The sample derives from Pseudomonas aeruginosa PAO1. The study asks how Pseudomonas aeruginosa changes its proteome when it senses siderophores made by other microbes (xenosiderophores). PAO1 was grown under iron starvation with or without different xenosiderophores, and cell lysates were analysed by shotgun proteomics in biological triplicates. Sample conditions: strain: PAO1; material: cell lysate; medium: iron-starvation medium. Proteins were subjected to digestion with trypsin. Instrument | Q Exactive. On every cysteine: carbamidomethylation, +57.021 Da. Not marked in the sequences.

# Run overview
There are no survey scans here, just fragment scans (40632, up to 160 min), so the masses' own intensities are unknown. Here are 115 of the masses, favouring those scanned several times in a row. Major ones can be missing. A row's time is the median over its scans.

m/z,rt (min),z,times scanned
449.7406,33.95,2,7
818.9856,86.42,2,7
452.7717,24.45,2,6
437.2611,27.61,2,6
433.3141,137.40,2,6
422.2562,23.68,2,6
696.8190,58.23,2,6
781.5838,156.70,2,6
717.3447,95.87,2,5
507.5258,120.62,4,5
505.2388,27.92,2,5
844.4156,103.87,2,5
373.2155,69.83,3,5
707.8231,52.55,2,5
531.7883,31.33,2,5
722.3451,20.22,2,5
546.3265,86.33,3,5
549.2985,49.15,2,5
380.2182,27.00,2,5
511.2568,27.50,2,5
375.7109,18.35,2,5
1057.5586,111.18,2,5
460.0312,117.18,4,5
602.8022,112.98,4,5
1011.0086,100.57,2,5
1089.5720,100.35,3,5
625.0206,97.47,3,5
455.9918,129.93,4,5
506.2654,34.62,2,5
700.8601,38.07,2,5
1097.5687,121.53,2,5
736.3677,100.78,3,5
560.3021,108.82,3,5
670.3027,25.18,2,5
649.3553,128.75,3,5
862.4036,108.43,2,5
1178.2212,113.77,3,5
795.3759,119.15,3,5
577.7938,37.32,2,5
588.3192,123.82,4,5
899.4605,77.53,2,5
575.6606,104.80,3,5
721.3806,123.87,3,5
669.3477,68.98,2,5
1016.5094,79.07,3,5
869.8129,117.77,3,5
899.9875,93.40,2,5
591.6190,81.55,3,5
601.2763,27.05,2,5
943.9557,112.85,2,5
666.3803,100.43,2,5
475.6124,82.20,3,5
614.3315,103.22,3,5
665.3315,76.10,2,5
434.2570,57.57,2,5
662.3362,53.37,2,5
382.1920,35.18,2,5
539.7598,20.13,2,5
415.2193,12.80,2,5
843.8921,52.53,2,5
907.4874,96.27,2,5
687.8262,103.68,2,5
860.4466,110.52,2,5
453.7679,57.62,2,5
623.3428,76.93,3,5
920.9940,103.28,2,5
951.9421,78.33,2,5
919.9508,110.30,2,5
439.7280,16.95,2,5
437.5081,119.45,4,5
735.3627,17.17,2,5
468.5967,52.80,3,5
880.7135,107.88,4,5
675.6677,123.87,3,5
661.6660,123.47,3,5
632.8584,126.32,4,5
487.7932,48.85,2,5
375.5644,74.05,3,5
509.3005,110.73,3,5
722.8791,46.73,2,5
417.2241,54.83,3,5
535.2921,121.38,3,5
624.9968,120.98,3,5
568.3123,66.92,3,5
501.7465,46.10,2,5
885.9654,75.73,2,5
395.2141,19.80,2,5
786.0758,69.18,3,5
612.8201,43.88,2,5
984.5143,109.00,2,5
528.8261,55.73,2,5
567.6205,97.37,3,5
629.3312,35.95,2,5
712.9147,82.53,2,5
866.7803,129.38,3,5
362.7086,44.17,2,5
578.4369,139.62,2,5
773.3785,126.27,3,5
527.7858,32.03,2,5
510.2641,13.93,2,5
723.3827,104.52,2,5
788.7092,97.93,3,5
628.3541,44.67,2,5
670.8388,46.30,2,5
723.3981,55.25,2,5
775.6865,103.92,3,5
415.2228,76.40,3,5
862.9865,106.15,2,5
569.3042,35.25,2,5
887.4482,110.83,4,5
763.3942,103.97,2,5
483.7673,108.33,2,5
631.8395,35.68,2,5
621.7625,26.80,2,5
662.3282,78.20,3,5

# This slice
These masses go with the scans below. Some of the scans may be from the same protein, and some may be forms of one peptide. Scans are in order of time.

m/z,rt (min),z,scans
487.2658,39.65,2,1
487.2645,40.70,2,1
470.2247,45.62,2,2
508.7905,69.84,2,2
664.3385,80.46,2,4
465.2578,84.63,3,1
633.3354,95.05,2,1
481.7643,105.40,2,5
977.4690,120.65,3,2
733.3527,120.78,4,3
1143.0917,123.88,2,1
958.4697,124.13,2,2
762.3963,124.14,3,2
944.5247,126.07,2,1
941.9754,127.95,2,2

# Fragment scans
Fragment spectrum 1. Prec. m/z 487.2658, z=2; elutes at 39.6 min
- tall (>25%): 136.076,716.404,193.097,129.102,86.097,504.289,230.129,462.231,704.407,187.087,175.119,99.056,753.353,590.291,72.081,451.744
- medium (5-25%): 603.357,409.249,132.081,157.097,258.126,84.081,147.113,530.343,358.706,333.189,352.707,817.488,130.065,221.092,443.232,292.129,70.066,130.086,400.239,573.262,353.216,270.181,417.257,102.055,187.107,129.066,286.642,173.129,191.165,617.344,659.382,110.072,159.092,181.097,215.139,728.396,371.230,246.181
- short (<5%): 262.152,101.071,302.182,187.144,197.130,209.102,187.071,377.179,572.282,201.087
Top hit: AWGEVQKR
How sure: 98%
Protein: Probable dipeptidase (PA2393, Q9I187)
Annotated peaks:
m/z 175.119: y1
m/z 530.343: y4
m/z 659.382: y5
m/z 716.404: y6
m/z 358.706: y6(2+)
m/z 451.744: y7(2+)
m/z 258.126: b2
m/z 443.232: y7-NH3(2+)
m/z 230.129: a2
m/z 72.081: imm(V)
m/z 84.081: imm(K-NH3)
m/z 101.071: imm(Q)
m/z 102.055: imm(E)
m/z 159.092: imm(W)
Probably mixed in: GVLTVSGGKR/2 at m/z 487.29, with b2 157.097, b3 270.181, b4 371.230, y4 417.257, y5 504.289, y6 603.357, y7 704.407, y8 817.488

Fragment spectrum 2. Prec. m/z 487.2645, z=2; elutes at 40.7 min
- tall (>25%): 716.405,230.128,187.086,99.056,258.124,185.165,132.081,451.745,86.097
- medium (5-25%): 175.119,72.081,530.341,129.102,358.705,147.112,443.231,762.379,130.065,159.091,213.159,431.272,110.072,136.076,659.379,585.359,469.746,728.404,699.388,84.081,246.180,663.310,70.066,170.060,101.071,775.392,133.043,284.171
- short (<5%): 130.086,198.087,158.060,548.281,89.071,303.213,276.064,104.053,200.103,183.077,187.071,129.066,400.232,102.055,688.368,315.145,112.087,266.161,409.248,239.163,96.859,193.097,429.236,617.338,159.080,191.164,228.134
Same precursor as scan 1. Recurring here: that scan's b2, y1, y4, y5, y6, y6(2+) and y7(2+).
Top hit: AWGEVQKR
How sure: 99%
Protein: Probable dipeptidase (PA2393, Q9I187)
Annotated peaks:
m/z 175.119: y1
m/z 303.213: y2
m/z 431.272: y3
m/z 530.341: y4
m/z 659.379: y5
m/z 716.405: y6
m/z 358.705: y6(2+)
m/z 451.745: y7(2+)
m/z 258.124: b2
m/z 315.145: b3
m/z 443.231: y7-NH3(2+)
m/z 230.128: a2
m/z 187.071: int(GE)
m/z 228.134: int(VQ)
m/z 72.081: imm(V)
m/z 84.081: imm(K-NH3)
m/z 101.071: imm(Q)
m/z 102.055: imm(E)
m/z 112.087: imm(R-NH3)
m/z 159.091: imm(W)

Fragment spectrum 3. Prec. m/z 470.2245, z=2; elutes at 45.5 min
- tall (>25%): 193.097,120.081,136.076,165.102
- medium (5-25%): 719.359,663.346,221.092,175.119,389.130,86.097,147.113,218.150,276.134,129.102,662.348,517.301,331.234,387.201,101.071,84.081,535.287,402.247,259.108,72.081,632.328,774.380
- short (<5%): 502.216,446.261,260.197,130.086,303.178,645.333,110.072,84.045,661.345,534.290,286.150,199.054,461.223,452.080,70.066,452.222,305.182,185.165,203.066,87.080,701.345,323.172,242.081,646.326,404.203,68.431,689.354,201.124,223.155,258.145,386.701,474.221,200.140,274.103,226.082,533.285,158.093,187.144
Top hit: GYSDADIAK
How sure: 99%
Protein: Probable dipeptidase (PA2393, Q9I187)
Annotated peaks:
m/z 147.113: y1
m/z 218.150: y2
m/z 331.234: y3
m/z 446.261: y4
m/z 517.301: y5
m/z 632.328: y6
m/z 719.359: y7
m/z 221.092: b2
m/z 129.102: y1-H2O
m/z 130.086: y1-NH3
m/z 200.140: y2-H2O
m/z 201.124: y2-NH3
m/z 701.345: y7-H2O
m/z 193.097: a2
m/z 461.223: prec-H2O(2+)
m/z 203.066: int(SD)
m/z 274.103: int(SDA)
m/z 389.130: int(SDAD)
m/z 84.081: imm(K-NH3)
m/z 86.097: imm(L/I)
m/z 136.076: imm(Y)

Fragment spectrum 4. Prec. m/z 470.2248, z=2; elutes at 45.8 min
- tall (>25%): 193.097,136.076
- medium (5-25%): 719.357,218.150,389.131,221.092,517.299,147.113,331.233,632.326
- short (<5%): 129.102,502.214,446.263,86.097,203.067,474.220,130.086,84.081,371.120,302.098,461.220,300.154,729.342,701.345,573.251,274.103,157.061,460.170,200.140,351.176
The same precursor as scan 3 and at about the same time. Recurring here: that scan's b2, y1, y2, y3, y4, y5, y6 and y7.
Top hit: GYSDADIAK
How sure: 99%
Protein: Probable dipeptidase (PA2393, Q9I187)
Annotated peaks:
m/z 147.113: y1
m/z 218.150: y2
m/z 331.233: y3
m/z 446.263: y4
m/z 517.299: y5
m/z 632.326: y6
m/z 719.357: y7
m/z 221.092: b2
m/z 129.102: y1-H2O
m/z 130.086: y1-NH3
m/z 200.140: y2-H2O
m/z 701.345: y7-H2O
m/z 351.176: y7-H2O(2+)
m/z 193.097: a2
m/z 461.220: prec-H2O(2+)
m/z 203.067: int(SD)
m/z 274.103: int(SDA)
m/z 300.154: int(ADI)
m/z 302.098: int(DAD)
m/z 389.131: int(SDAD)
m/z 84.081: imm(K-NH3)
m/z 86.097: imm(L/I)
m/z 136.076: imm(Y)

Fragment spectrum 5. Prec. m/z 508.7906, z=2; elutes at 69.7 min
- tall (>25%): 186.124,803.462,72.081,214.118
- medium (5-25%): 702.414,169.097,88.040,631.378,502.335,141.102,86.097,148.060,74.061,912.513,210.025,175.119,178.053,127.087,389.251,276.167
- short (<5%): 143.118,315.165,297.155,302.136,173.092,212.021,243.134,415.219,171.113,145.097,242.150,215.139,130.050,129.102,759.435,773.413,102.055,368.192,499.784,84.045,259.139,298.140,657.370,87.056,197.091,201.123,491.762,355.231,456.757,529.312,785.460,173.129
Top hit: NVTAELITR
How sure: 99%
Protein: Probable dipeptidase (PA2393, Q9I187)
Annotated peaks:
m/z 175.119: y1
m/z 276.167: y2
m/z 389.251: y3
m/z 502.335: y4
m/z 631.378: y5
m/z 702.414: y6
m/z 803.462: y7
m/z 214.118: b2
m/z 315.165: b3
m/z 259.139: y2-NH3
m/z 197.091: b2-NH3
m/z 297.155: b3-H2O
m/z 298.140: b3-NH3
m/z 368.192: b4-H2O
m/z 87.056: a1
m/z 186.124: a2
m/z 499.784: prec-H2O(2+)
m/z 145.097: int(TA-CO)
m/z 173.092: int(TA)
m/z 173.129: int(VT-CO)
m/z 201.123: int(VT)
m/z 215.139: int(IT)
m/z 243.134: int(EL)
m/z 302.136: int(TAE)
m/z 415.219: int(TAEL)
m/z 72.081: imm(V)
m/z 74.061: imm(T)
m/z 84.045: imm(E-H2O)
m/z 86.097: imm(L/I)
m/z 102.055: imm(E)

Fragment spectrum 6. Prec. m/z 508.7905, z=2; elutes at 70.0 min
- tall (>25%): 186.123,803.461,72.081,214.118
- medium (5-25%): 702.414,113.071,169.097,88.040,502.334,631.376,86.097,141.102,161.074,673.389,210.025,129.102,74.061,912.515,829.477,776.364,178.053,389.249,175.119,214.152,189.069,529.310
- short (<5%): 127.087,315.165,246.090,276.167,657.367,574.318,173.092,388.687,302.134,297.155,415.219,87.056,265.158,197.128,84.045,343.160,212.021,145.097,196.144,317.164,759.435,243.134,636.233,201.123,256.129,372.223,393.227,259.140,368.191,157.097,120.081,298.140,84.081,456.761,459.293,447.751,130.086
The same precursor as scan 5 and at about the same time. Shared peaks include that scan's b3, y1, y2, y3, y4, y5, y6 and y7.
Top hit: NVTAELITR
How sure: 99%
Protein: Probable dipeptidase (PA2393, Q9I187)
Annotated peaks:
m/z 175.119: y1
m/z 276.167: y2
m/z 389.249: y3
m/z 502.334: y4
m/z 631.376: y5
m/z 702.414: y6
m/z 803.461: y7
m/z 214.118: b2
m/z 315.165: b3
m/z 259.140: y2-NH3
m/z 372.223: y3-NH3
m/z 393.227: y7-H2O(2+)
m/z 297.155: b3-H2O
m/z 298.140: b3-NH3
m/z 368.191: b4-H2O
m/z 87.056: a1
m/z 186.123: a2
m/z 145.097: int(TA-CO)
m/z 173.092: int(TA)
m/z 201.123: int(VT)
m/z 243.134: int(EL)
m/z 302.134: int(TAE)
m/z 415.219: int(TAEL)
m/z 72.081: imm(V)
m/z 74.061: imm(T)
m/z 84.045: imm(E-H2O)
m/z 86.097: imm(L/I)

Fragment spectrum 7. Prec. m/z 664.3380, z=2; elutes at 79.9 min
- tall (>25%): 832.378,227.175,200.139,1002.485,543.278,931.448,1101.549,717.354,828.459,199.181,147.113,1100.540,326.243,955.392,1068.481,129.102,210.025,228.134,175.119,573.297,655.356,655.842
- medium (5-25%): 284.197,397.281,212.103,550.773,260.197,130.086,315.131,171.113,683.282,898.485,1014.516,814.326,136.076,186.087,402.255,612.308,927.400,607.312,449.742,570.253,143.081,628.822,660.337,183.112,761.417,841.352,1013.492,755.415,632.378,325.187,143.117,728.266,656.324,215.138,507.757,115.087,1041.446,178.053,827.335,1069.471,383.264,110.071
Top hit: NLSDHEMQLIK
How sure: 99%
Protein: Probable dipeptidase (PA2393, Q9I187)
Annotated peaks:
m/z 147.113: y1
m/z 260.197: y2
m/z 632.378: y5
m/z 761.417: y6
m/z 898.485: y7
m/z 449.742: y7(2+)
m/z 1013.492: y8
m/z 1100.540: y9
m/z 550.773: y9(2+)
m/z 607.312: y10(2+)
m/z 228.134: b2
m/z 827.335: b7
m/z 955.392: b8
m/z 1068.481: b9
m/z 129.102: y1-H2O
m/z 130.086: y1-NH3
m/z 200.139: a2
m/z 927.400: a8
m/z 110.071: imm(H)
Probably mixed in: ILVAVDGSPVSDR/2 at m/z 664.36, with y1 175.119, b2 227.175, b3 326.243, b4 397.281, y5 573.297, y7 717.354, y8 832.378, y9 931.448, y10 1002.485, y11 1101.549

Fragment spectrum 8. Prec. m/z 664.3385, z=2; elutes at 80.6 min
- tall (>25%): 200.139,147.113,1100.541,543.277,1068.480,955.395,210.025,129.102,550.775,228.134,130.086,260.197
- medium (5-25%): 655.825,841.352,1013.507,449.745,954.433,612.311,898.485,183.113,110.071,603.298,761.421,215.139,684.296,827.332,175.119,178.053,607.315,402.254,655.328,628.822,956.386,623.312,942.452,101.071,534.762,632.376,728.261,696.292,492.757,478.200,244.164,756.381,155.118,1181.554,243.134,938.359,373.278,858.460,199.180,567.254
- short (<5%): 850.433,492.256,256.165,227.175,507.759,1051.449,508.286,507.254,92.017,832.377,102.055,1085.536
The same precursor as scan 7. Recurring here: scan 7's y5, y6, y7, y7(2+), y8, y9, y9(2+) and y10(2+).
Top hit: NLSDHEMQLIK
How sure: 99%
Protein: Probable dipeptidase (PA2393, Q9I187)
Annotated peaks:
m/z 147.113: y1
m/z 260.197: y2
m/z 373.278: y3
m/z 632.376: y5
m/z 761.421: y6
m/z 898.485: y7
m/z 449.745: y7(2+)
m/z 1013.507: y8
m/z 507.254: y8(2+)
m/z 1100.541: y9
m/z 550.775: y9(2+)
m/z 607.315: y10(2+)
m/z 228.134: b2
m/z 567.254: b5
m/z 696.292: b6
m/z 827.332: b7
m/z 955.395: b8
m/z 478.200: b8(2+)
m/z 1068.480: b9
m/z 1181.554: b10
m/z 129.102: y1-H2O
m/z 130.086: y1-NH3
m/z 938.359: b8-NH3
m/z 1051.449: b9-NH3
m/z 200.139: a2
m/z 655.328: prec-H2O(2+)
m/z 655.825: prec-NH3(2+)
m/z 199.180: int(LI-CO)
m/z 227.175: int(LI)
m/z 101.071: imm(Q)
m/z 102.055: imm(E)
m/z 110.071: imm(H)
m/z 507.759: y8(2+)+i

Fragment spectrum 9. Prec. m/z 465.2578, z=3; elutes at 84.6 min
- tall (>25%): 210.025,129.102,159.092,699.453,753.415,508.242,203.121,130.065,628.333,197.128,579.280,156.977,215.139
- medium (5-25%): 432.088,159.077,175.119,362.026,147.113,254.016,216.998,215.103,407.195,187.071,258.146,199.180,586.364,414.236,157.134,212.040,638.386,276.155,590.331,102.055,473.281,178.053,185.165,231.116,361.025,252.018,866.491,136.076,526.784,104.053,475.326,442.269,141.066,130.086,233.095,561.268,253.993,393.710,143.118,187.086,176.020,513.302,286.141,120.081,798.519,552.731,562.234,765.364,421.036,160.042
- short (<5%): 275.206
Top hit: ELVDAIDYTVKK
How sure: 90%
Protein: Probable dipeptidase (PA2393, Q9I187)
Annotated peaks:
m/z 147.113: y1
m/z 275.206: y2
m/z 475.326: y4
m/z 638.386: y5
m/z 753.415: y6
m/z 866.491: y7
m/z 526.784: y9(2+)
m/z 129.102: y1-H2O
m/z 130.086: y1-NH3
m/z 102.055: a1
m/z 215.139: a2
m/z 136.076: imm(Y)
Probably mixed in: GEKVVDWATMEK/3 at m/z 464.90, with b2 187.071, y2 276.155, y3 407.195, b4 414.236, y4 508.242, b5 513.302, y5 579.280, b6 628.333, y6 765.364

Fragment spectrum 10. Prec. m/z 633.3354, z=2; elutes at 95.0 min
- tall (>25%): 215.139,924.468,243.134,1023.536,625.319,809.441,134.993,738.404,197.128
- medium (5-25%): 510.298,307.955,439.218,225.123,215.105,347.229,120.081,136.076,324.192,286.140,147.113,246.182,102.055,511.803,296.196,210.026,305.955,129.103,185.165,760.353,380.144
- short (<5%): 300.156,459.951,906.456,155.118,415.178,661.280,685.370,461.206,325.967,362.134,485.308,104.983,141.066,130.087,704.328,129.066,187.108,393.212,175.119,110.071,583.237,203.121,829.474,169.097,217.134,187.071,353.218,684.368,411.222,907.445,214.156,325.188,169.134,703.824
Against scan 9, the neutral mass is about 128.10 Da lighter. Recurring here: that scan's y1. Moved by the same mass: that scan's y4 to 347.229 (y3 here), y5 to 510.298 (y4 here), y6 to 625.319 (y5 here), y7 to 738.404 (y6 here).
Top hit: ELVDAIDYTVK
How sure: 99%
Protein: Probable dipeptidase (PA2393, Q9I187)
Annotated peaks:
m/z 147.113: y1
m/z 246.182: y2
m/z 347.229: y3
m/z 510.298: y4
m/z 625.319: y5
m/z 738.404: y6
m/z 809.441: y7
m/z 924.468: y8
m/z 1023.536: y9
m/z 243.134: b2
m/z 129.103: y1-H2O
m/z 130.087: y1-NH3
m/z 906.456: y8-H2O
m/z 907.445: y8-NH3
m/z 225.123: b2-H2O
m/z 324.192: b3-H2O
m/z 439.218: b4-H2O
m/z 102.055: a1
m/z 215.139: a2
m/z 187.071: int(DA)
m/z 286.140: int(VDA)
m/z 300.156: int(DAI)
m/z 362.134: int(DYT-H2O)
m/z 380.144: int(DYT)
m/z 136.076: imm(Y)

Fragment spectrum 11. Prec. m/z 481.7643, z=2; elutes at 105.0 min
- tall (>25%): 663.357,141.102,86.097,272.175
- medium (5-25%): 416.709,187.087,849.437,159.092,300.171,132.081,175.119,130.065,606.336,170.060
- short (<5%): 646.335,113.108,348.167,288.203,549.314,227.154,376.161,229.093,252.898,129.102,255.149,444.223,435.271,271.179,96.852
Top hit: LWGGNFLR
How sure: 99%
Protein: Probable dipeptidase (PA2393, Q9I187)
Annotated peaks:
m/z 175.119: y1
m/z 288.203: y2
m/z 435.271: y3
m/z 549.314: y4
m/z 606.336: y5
m/z 663.357: y6
m/z 849.437: y7
m/z 300.171: b2
m/z 271.179: y2-NH3
m/z 646.335: y6-NH3
m/z 416.709: y7-NH3(2+)
m/z 272.175: a2
m/z 229.093: int(GGN)
m/z 376.161: int(GGNF)
m/z 86.097: imm(L/I)
m/z 159.092: imm(W)

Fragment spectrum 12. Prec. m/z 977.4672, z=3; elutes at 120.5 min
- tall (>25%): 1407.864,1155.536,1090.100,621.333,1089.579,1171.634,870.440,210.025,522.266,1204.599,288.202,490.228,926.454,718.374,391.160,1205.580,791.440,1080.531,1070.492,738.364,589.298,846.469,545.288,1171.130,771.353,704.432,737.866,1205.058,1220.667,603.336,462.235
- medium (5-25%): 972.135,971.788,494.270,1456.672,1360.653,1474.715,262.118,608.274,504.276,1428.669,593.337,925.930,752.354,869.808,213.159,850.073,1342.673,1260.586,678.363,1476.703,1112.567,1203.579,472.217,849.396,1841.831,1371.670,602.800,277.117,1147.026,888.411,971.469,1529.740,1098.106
Top hit: VGIDHVGISSDFNDGGGVDGWKDVSEIR
How sure: 90%
Protein: Probable dipeptidase (PA2393, Q9I187)
Annotated peaks:
m/z 288.202: y2
m/z 504.276: y4
m/z 603.336: y5
m/z 718.374: y6
m/z 846.469: y7
m/z 1089.579: y9
m/z 545.288: y9(2+)
m/z 1204.599: y10
m/z 602.800: y10(2+)
m/z 1474.715: y14
m/z 737.866: y14(2+)
m/z 925.930: y17(2+)
m/z 1070.492: y20(2+)
m/z 1155.536: y22(2+)
m/z 1205.058: y23(2+)
m/z 522.266: b5
m/z 621.333: b6
m/z 678.363: b7
m/z 791.440: b8
m/z 1080.531: b11
m/z 1456.672: b14
m/z 1841.831: b19
m/z 1342.673: y12-H2O
m/z 1147.026: y22-NH3(2+)
m/z 494.270: a5
m/z 593.337: a6
m/z 1428.669: a14
m/z 971.469: prec-H2O(3+)
m/z 971.788: prec-NH3(3+)
m/z 738.364: y14(2+)+i
Probably mixed in: GGFEVVYPSVSAEAEPPVAVVDKVVEKK/3 at m/z 977.19, with b3 262.118, b4 391.160, b5 490.228, b6 589.298, y13 1407.864

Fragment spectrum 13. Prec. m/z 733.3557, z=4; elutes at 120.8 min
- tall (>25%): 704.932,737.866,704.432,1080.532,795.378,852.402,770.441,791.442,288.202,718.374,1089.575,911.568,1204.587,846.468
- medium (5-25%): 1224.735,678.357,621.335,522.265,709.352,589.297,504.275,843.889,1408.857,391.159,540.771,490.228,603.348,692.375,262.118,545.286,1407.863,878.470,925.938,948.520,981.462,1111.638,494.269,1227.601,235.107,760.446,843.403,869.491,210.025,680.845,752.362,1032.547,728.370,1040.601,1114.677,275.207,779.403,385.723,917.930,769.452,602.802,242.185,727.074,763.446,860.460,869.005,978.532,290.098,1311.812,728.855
The same neutral mass as scan 12, at another charge and at about the same time. Recurring here: that scan's y6, y7, y9, y9(2+), y10, y10(2+), y14(2+) and y17(2+).
Top hit: VGIDHVGISSDFNDGGGVDGWKDVSEIR
How sure: 99%
Protein: Probable dipeptidase (PA2393, Q9I187)
Annotated peaks:
m/z 288.202: y2
m/z 504.275: y4
m/z 603.348: y5
m/z 718.374: y6
m/z 846.468: y7
m/z 1032.547: y8
m/z 1089.575: y9
m/z 545.286: y9(2+)
m/z 1204.587: y10
m/z 602.802: y10(2+)
m/z 680.845: y12(2+)
m/z 709.352: y13(2+)
m/z 737.866: y14(2+)
m/z 795.378: y15(2+)
m/z 852.402: y16(2+)
m/z 925.938: y17(2+)
m/z 522.265: b5
m/z 621.335: b6
m/z 678.357: b7
m/z 791.442: b8
m/z 878.470: b9
m/z 1080.532: b11
m/z 540.771: b11(2+)
m/z 1227.601: b12
m/z 843.403: y16-H2O(2+)
m/z 843.889: y16-NH3(2+)
m/z 860.460: b9-H2O
m/z 242.185: a3
m/z 494.269: a5
m/z 763.446: a8
m/z 728.855: prec-H2O(4+)
m/z 290.098: int(SSD)
Probably mixed in: GGFEVVYPSVSAEAEPPVAVVDKVVEKK/4 at m/z 733.15, with b3 262.118, y2 275.207, b4 391.159, b5 490.228, b6 589.297, b7 752.362, y10 1114.677, y13 1407.863

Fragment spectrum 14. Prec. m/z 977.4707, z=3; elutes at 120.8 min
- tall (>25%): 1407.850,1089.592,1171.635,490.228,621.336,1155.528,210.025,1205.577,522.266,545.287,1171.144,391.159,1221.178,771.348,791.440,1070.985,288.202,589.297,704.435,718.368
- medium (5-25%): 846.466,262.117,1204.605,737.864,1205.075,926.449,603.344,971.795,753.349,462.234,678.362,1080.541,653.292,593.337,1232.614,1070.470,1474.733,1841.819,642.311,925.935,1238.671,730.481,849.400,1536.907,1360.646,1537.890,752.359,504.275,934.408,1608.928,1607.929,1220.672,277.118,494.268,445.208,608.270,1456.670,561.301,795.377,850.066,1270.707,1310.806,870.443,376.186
The same neutral mass as scan 13, at another charge and at about the same time. Recurring here: that scan's y5, y6, y7, y9(2+), y10, y14(2+), y15(2+) and y17(2+).
Top hit: VGIDHVGISSDFNDGGGVDGWKDVSEIR
How sure: 99%
Protein: Probable dipeptidase (PA2393, Q9I187)
Annotated peaks:
m/z 288.202: y2
m/z 504.275: y4
m/z 603.344: y5
m/z 718.368: y6
m/z 846.466: y7
m/z 545.287: y9(2+)
m/z 1204.605: y10
m/z 1474.733: y14
m/z 737.864: y14(2+)
m/z 795.377: y15(2+)
m/z 925.935: y17(2+)
m/z 1070.470: y20(2+)
m/z 1155.528: y22(2+)
m/z 1205.075: y23(2+)
m/z 522.266: b5
m/z 621.336: b6
m/z 678.362: b7
m/z 791.440: b8
m/z 1080.541: b11
m/z 1456.670: b14
m/z 1841.819: b19
m/z 494.268: a5
m/z 593.337: a6
m/z 971.795: prec-NH3(3+)
m/z 1205.577: y23(2+)+i
Probably mixed in: GGFEVVYPSVSAEAEPPVAVVDKVVEKK/3 at m/z 977.19, with b3 262.117, b4 391.159, b5 490.228, b6 589.297, y6 730.481, b7 752.359, y12 1310.806, y13 1407.850, y15 1607.929

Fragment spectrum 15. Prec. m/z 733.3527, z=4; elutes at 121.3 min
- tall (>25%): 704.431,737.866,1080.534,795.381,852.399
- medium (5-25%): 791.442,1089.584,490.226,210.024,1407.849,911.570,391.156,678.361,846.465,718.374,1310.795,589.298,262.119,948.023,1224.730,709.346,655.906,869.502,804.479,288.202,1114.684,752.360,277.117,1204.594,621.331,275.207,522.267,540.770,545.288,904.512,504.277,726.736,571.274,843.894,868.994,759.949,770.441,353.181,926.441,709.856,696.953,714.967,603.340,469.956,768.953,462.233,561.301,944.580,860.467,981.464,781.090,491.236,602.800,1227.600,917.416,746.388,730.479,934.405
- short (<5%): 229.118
The same neutral mass as scan 12, in a different charge state. Shared peaks include that scan's y4, y5, y6, y7, y9(2+), y10, y10(2+) and y14(2+).
Top hit: VGIDHVGISSDFNDGGGVDGWKDVSEIR
How sure: 99%
Protein: Probable dipeptidase (PA2393, Q9I187)
Annotated peaks:
m/z 288.202: y2
m/z 504.277: y4
m/z 603.340: y5
m/z 718.374: y6
m/z 846.465: y7
m/z 545.288: y9(2+)
m/z 1204.594: y10
m/z 602.800: y10(2+)
m/z 737.866: y14(2+)
m/z 795.381: y15(2+)
m/z 852.399: y16(2+)
m/z 522.267: b5
m/z 621.331: b6
m/z 678.361: b7
m/z 791.442: b8
m/z 1080.534: b11
m/z 540.770: b11(2+)
m/z 1227.600: b12
m/z 843.894: y16-NH3(2+)
m/z 917.416: y17-NH3(2+)
m/z 860.467: b9-H2O
m/z 229.118: int(ID)
Probably mixed in: GGFEVVYPSVSAEAEPPVAVVDKVVEKK/4 at m/z 733.15, with b3 262.119, y2 275.207, b5 490.226, b6 589.298, y6 730.479, b7 752.360, y8 944.580, y10 1114.684, y12 1310.795, y13 1407.849

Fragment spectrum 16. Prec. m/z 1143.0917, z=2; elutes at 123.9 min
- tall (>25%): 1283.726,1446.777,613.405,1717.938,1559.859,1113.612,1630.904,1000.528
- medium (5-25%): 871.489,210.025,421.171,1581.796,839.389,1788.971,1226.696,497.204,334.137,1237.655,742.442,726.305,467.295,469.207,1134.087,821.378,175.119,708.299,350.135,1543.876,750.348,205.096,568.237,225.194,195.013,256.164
Top hit: FGEYASALYGILEEEPKAGLK
How sure: 99%
Protein: Probable dipeptidase (PA2393, Q9I187)
Annotated peaks:
m/z 613.405: y6
m/z 742.442: y7
m/z 871.489: y8
m/z 1000.528: y9
m/z 1113.612: y10
m/z 1226.696: y11
m/z 1283.726: y12
m/z 1446.777: y13
m/z 1559.859: y14
m/z 1630.904: y15
m/z 1717.938: y16
m/z 1788.971: y17
m/z 205.096: b2
m/z 334.137: b3
m/z 497.204: b4
m/z 568.237: b5
m/z 726.305: b7
m/z 839.389: b8
m/z 708.299: b7-H2O
m/z 821.378: b8-H2O
m/z 469.207: a4
m/z 1134.087: prec-H2O(2+)
m/z 350.135: int(GEY)
m/z 421.171: int(GEYA)
m/z 467.295: int(PKAGL)

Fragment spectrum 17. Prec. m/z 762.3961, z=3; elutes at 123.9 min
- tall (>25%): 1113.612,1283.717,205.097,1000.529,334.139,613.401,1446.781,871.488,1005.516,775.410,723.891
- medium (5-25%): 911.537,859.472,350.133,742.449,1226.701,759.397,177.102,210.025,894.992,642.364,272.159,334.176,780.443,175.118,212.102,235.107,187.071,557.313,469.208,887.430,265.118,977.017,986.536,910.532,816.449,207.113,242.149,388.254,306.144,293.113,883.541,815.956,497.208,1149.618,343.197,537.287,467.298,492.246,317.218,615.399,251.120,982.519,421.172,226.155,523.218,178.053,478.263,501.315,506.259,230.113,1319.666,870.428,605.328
Same neutral mass as scan 16, at another charge and at about the same time. The peaks in common include scan 16's y6, y7, y8, y9, y10, y11, y12 and y13.
Top hit: FGEYASALYGILEEEPKAGLK
How sure: 99%
Protein: Probable dipeptidase (PA2393, Q9I187)
Annotated peaks:
m/z 317.218: y3
m/z 388.254: y4
m/z 613.401: y6
m/z 742.449: y7
m/z 871.488: y8
m/z 1000.529: y9
m/z 1113.612: y10
m/z 557.313: y10(2+)
m/z 1226.701: y11
m/z 1283.717: y12
m/z 642.364: y12(2+)
m/z 1446.781: y13
m/z 723.891: y13(2+)
m/z 780.443: y14(2+)
m/z 815.956: y15(2+)
m/z 859.472: y16(2+)
m/z 894.992: y17(2+)
m/z 205.097: b2
m/z 334.139: b3
m/z 497.208: b4
m/z 982.519: y9-H2O
m/z 177.102: a2
m/z 306.144: a3
m/z 469.208: a4
m/z 187.071: int(GE)
m/z 207.113: int(YA-CO)
m/z 212.102: int(ASA-H2O)
m/z 226.155: int(PK)
m/z 230.113: int(ASA)
m/z 235.107: int(YA)
m/z 242.149: int(AGL)
m/z 265.118: int(EY-CO)
m/z 272.159: int(SAL)
m/z 293.113: int(EY)
m/z 334.176: int(LYG)
m/z 343.197: int(ASAL)
m/z 350.133: int(GEY)
m/z 421.172: int(GEYA)
m/z 467.298: int(PKAGL)

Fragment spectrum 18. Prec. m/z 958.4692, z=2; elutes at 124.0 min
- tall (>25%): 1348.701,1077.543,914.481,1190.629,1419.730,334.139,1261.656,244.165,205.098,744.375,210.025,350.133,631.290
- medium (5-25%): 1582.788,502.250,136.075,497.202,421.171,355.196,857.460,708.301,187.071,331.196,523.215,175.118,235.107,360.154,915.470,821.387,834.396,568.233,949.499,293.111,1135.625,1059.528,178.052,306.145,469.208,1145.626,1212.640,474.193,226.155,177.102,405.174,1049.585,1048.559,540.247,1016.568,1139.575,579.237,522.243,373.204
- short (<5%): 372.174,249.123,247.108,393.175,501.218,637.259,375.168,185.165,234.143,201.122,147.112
Relative to scan 17, the neutral mass is about 369.24 Da lighter. Shared peaks include scan 17's b2, b3 and b4. Shifted by that mass: that scan's y6 to 244.165 (y2 here), y7 to 373.204 (y3 here), y8 to 502.250 (y4 here), y9 to 631.290 (y5 here), y10 to 744.375 (y6 here).
Top hit: FGEYASALYGILEEEPK
How sure: 99%
Protein: Probable dipeptidase (PA2393, Q9I187)
Annotated peaks:
m/z 147.112: y1
m/z 244.165: y2
m/z 373.204: y3
m/z 502.250: y4
m/z 631.290: y5
m/z 744.375: y6
m/z 857.460: y7
m/z 914.481: y8
m/z 1077.543: y9
m/z 1190.629: y10
m/z 1261.656: y11
m/z 1348.701: y12
m/z 1419.730: y13
m/z 1582.788: y14
m/z 205.098: b2
m/z 334.139: b3
m/z 497.202: b4
m/z 568.233: b5
m/z 226.155: y2-H2O
m/z 355.196: y3-H2O
m/z 1059.528: y9-H2O
m/z 637.259: b6-H2O
m/z 708.301: b7-H2O
m/z 821.387: b8-H2O
m/z 177.102: a2
m/z 306.145: a3
m/z 469.208: a4
m/z 540.247: a5
m/z 187.071: int(GE)
m/z 235.107: int(YA)
m/z 293.111: int(EY)
m/z 350.133: int(GEY)
m/z 372.174: int(LEE)
m/z 393.175: int(YASA)
m/z 421.171: int(GEYA)
m/z 501.218: int(LEEE)
m/z 136.075: imm(Y)

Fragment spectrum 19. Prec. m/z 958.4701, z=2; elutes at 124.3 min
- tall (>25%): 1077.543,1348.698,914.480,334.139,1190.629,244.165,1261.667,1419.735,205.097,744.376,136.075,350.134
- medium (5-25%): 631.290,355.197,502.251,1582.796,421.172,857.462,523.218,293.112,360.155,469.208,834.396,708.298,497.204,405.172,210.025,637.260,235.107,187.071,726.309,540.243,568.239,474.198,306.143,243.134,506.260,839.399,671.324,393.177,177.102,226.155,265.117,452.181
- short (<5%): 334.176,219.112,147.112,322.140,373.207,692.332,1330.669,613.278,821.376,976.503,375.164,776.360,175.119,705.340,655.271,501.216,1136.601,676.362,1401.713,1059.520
The same precursor as scan 18 and at about the same time. Shared peaks include that scan's y7, y8, y9, y10, y11, y12, y13 and y14.
Top hit: FGEYASALYGILEEEPK
How sure: 99%
Protein: Probable dipeptidase (PA2393, Q9I187)
Annotated peaks:
m/z 147.112: y1
m/z 244.165: y2
m/z 373.207: y3
m/z 502.251: y4
m/z 631.290: y5
m/z 744.376: y6
m/z 857.462: y7
m/z 914.480: y8
m/z 1077.543: y9
m/z 1190.629: y10
m/z 1261.667: y11
m/z 1348.698: y12
m/z 1419.735: y13
m/z 1582.796: y14
m/z 205.097: b2
m/z 334.139: b3
m/z 497.204: b4
m/z 568.239: b5
m/z 655.271: b6
m/z 726.309: b7
m/z 839.399: b8
m/z 226.155: y2-H2O
m/z 355.197: y3-H2O
m/z 613.278: y5-H2O
m/z 1401.713: y13-H2O
m/z 637.260: b6-H2O
m/z 708.298: b7-H2O
m/z 821.376: b8-H2O
m/z 177.102: a2
m/z 306.143: a3
m/z 469.208: a4
m/z 540.243: a5
m/z 187.071: int(GE)
m/z 235.107: int(YA)
m/z 243.134: int(LE)
m/z 265.117: int(EY-CO)
m/z 293.112: int(EY)
m/z 322.140: int(YAS)
m/z 334.176: int(LYG)
m/z 350.134: int(GEY)
m/z 393.177: int(YASA)
m/z 421.172: int(GEYA)
m/z 501.216: int(LEEE)
m/z 136.075: imm(Y)

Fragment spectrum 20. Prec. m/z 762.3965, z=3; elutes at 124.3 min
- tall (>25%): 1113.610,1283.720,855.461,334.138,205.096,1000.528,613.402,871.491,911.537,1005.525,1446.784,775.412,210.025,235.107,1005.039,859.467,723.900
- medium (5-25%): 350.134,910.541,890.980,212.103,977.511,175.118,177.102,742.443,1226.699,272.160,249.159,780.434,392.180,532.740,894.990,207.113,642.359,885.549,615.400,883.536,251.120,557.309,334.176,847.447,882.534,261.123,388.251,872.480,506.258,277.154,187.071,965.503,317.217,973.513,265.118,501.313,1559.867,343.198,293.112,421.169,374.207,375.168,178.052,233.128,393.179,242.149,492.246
Same neutral mass as scan 16, in a different charge state and at about the same time. Recurring here: that scan's y7, y8, y9, y10, y11, y12, y13 and y14.
Top hit: FGEYASALYGILEEEPKAGLK
How sure: 99%
Protein: Probable dipeptidase (PA2393, Q9I187)
Annotated peaks:
m/z 317.217: y3
m/z 388.251: y4
m/z 613.402: y6
m/z 742.443: y7
m/z 871.491: y8
m/z 1000.528: y9
m/z 1113.610: y10
m/z 557.309: y10(2+)
m/z 1226.699: y11
m/z 1283.720: y12
m/z 642.359: y12(2+)
m/z 1446.784: y13
m/z 723.900: y13(2+)
m/z 1559.867: y14
m/z 780.434: y14(2+)
m/z 859.467: y16(2+)
m/z 894.990: y17(2+)
m/z 205.096: b2
m/z 334.138: b3
m/z 177.102: a2
m/z 187.071: int(GE)
m/z 207.113: int(YA-CO)
m/z 235.107: int(YA)
m/z 242.149: int(AGL)
m/z 249.159: int(LY-CO)
m/z 265.118: int(EY-CO)
m/z 272.160: int(SAL)
m/z 277.154: int(LY)
m/z 293.112: int(EY)
m/z 334.176: int(LYG)
m/z 343.198: int(ASAL)
m/z 350.134: int(GEY)
m/z 393.179: int(YASA)
m/z 421.169: int(GEYA)

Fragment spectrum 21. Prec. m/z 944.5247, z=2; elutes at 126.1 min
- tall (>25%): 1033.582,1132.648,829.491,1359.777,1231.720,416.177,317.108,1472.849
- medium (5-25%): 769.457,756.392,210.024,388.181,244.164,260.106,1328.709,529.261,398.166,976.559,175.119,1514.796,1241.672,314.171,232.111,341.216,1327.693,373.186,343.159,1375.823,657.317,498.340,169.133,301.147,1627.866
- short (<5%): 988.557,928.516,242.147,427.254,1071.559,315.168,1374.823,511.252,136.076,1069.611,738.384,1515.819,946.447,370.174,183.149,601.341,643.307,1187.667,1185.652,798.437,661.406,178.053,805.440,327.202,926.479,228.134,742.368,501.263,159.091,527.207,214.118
Top hit: DSGGVIQVVGFPAYLRPL
How sure: 99%
Protein: Probable dipeptidase (PA2393, Q9I187)
Annotated peaks:
m/z 498.340: y4
m/z 661.406: y5
m/z 829.491: y7
m/z 976.559: y8
m/z 1033.582: y9
m/z 1132.648: y10
m/z 1231.720: y11
m/z 1359.777: y12
m/z 1472.849: y13
m/z 317.108: b4
m/z 416.177: b5
m/z 529.261: b6
m/z 657.317: b7
m/z 756.392: b8
m/z 398.166: b5-H2O
m/z 511.252: b6-H2O
m/z 738.384: b8-H2O
m/z 388.181: a5
m/z 501.263: a6
m/z 214.118: int(GGV)
m/z 228.134: int(QV)
m/z 242.147: int(IQ)
m/z 327.202: int(QVV)
m/z 341.216: int(VIQ)
m/z 373.186: int(GFPA)
m/z 601.341: int(PAYLR)
m/z 136.076: imm(Y)

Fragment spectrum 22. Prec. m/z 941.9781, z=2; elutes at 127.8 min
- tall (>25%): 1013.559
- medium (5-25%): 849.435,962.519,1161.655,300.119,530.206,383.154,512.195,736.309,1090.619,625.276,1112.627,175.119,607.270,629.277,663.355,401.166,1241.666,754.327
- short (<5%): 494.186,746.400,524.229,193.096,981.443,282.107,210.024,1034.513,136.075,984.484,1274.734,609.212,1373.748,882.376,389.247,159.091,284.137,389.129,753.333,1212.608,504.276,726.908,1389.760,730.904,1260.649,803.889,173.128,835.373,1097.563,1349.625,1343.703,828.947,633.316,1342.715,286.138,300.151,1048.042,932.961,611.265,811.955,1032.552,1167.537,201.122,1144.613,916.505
Relative to scan 11, this peptide measures about 920.43 Da heavier. Shared peaks include that scan's y1, y6 and y7.
Top hit: GYSDADIAKLWGGNFLR
How sure: 99%
Protein: Probable dipeptidase (PA2393, Q9I187)
Annotated peaks:
m/z 175.119: y1
m/z 663.355: y6
m/z 849.435: y7
m/z 962.519: y8
m/z 1090.619: y9
m/z 1161.655: y10
m/z 1274.734: y11
m/z 1389.760: y12
m/z 730.904: y13(2+)
m/z 494.186: b5
m/z 609.212: b6
m/z 1034.513: b10
m/z 1144.613: y10-NH3
m/z 193.096: a2
m/z 932.961: prec-H2O(2+)
m/z 389.129: int(SDAD)
m/z 136.075: imm(Y)
m/z 159.091: imm(W)

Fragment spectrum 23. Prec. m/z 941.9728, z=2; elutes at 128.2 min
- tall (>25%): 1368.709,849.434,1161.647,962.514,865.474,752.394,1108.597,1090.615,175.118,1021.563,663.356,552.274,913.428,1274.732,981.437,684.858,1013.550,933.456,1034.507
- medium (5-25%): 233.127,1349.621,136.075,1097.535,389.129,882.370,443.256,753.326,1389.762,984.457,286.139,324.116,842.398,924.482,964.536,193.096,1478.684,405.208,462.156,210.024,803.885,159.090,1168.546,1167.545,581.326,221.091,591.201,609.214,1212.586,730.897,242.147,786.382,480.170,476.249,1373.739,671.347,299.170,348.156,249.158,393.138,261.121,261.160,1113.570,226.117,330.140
The same precursor as scan 22 and at about the same time. The peaks in common include scan 22's y6, y7, y8, y9, y10, y11, y12 and y13(2+).
Top hit: GYSDADIAKLWGGNFLR
How sure: 99%
Protein: Probable dipeptidase (PA2393, Q9I187)
Annotated peaks:
m/z 175.118: y1
m/z 663.356: y6
m/z 849.434: y7
m/z 962.514: y8
m/z 1090.615: y9
m/z 1161.647: y10
m/z 581.326: y10(2+)
m/z 1274.732: y11
m/z 1389.762: y12
m/z 730.897: y13(2+)
m/z 221.091: b2
m/z 609.214: b6
m/z 1034.507: b10
m/z 591.201: b6-H2O
m/z 193.096: a2
m/z 933.456: prec-NH3(2+)
m/z 389.129: int(SDAD)
m/z 136.075: imm(Y)
m/z 159.090: imm(W)

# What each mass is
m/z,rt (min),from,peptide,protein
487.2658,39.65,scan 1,AWGEVQKR,Probable dipeptidase (Q9I187)
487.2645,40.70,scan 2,AWGEVQKR,Probable dipeptidase (Q9I187)
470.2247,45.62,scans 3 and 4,GYSDADIAK,Probable dipeptidase (Q9I187)
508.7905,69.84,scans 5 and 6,NVTAELITR,Probable dipeptidase (Q9I187)
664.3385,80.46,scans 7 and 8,NLSDHEMQLIK,Probable dipeptidase (Q9I187)
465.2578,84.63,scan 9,ELVDAIDYTVKK,Probable dipeptidase (Q9I187)
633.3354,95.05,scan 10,ELVDAIDYTVK,Probable dipeptidase (Q9I187)
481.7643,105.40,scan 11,LWGGNFLR,Probable dipeptidase (Q9I187)
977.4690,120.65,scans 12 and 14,VGIDHVGISSDFNDGGGVDGWKDVSEIR,Probable dipeptidase (Q9I187)
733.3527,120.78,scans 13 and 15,VGIDHVGISSDFNDGGGVDGWKDVSEIR,Probable dipeptidase (Q9I187)
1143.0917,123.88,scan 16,FGEYASALYGILEEEPKAGLK,Probable dipeptidase (Q9I187)
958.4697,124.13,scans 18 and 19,FGEYASALYGILEEEPK,Probable dipeptidase (Q9I187)
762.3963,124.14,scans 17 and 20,FGEYASALYGILEEEPKAGLK,Probable dipeptidase (Q9I187)
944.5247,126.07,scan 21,DSGGVIQVVGFPAYLRPL,Probable dipeptidase (Q9I187)
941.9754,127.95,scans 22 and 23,GYSDADIAKLWGGNFLR,Probable dipeptidase (Q9I187)

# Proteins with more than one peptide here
- Scans 1, 2, 3, 4, 5, 6, 7, 8, 9, 10, 11, 12, 13, 14, 15, 16, 17, 18, 19, 20, 21, 22 and 23: 12 peptides of Probable dipeptidase (PA2393, Q9I187). These scans cover residues 277-305 and 347-441 of its 448 residues.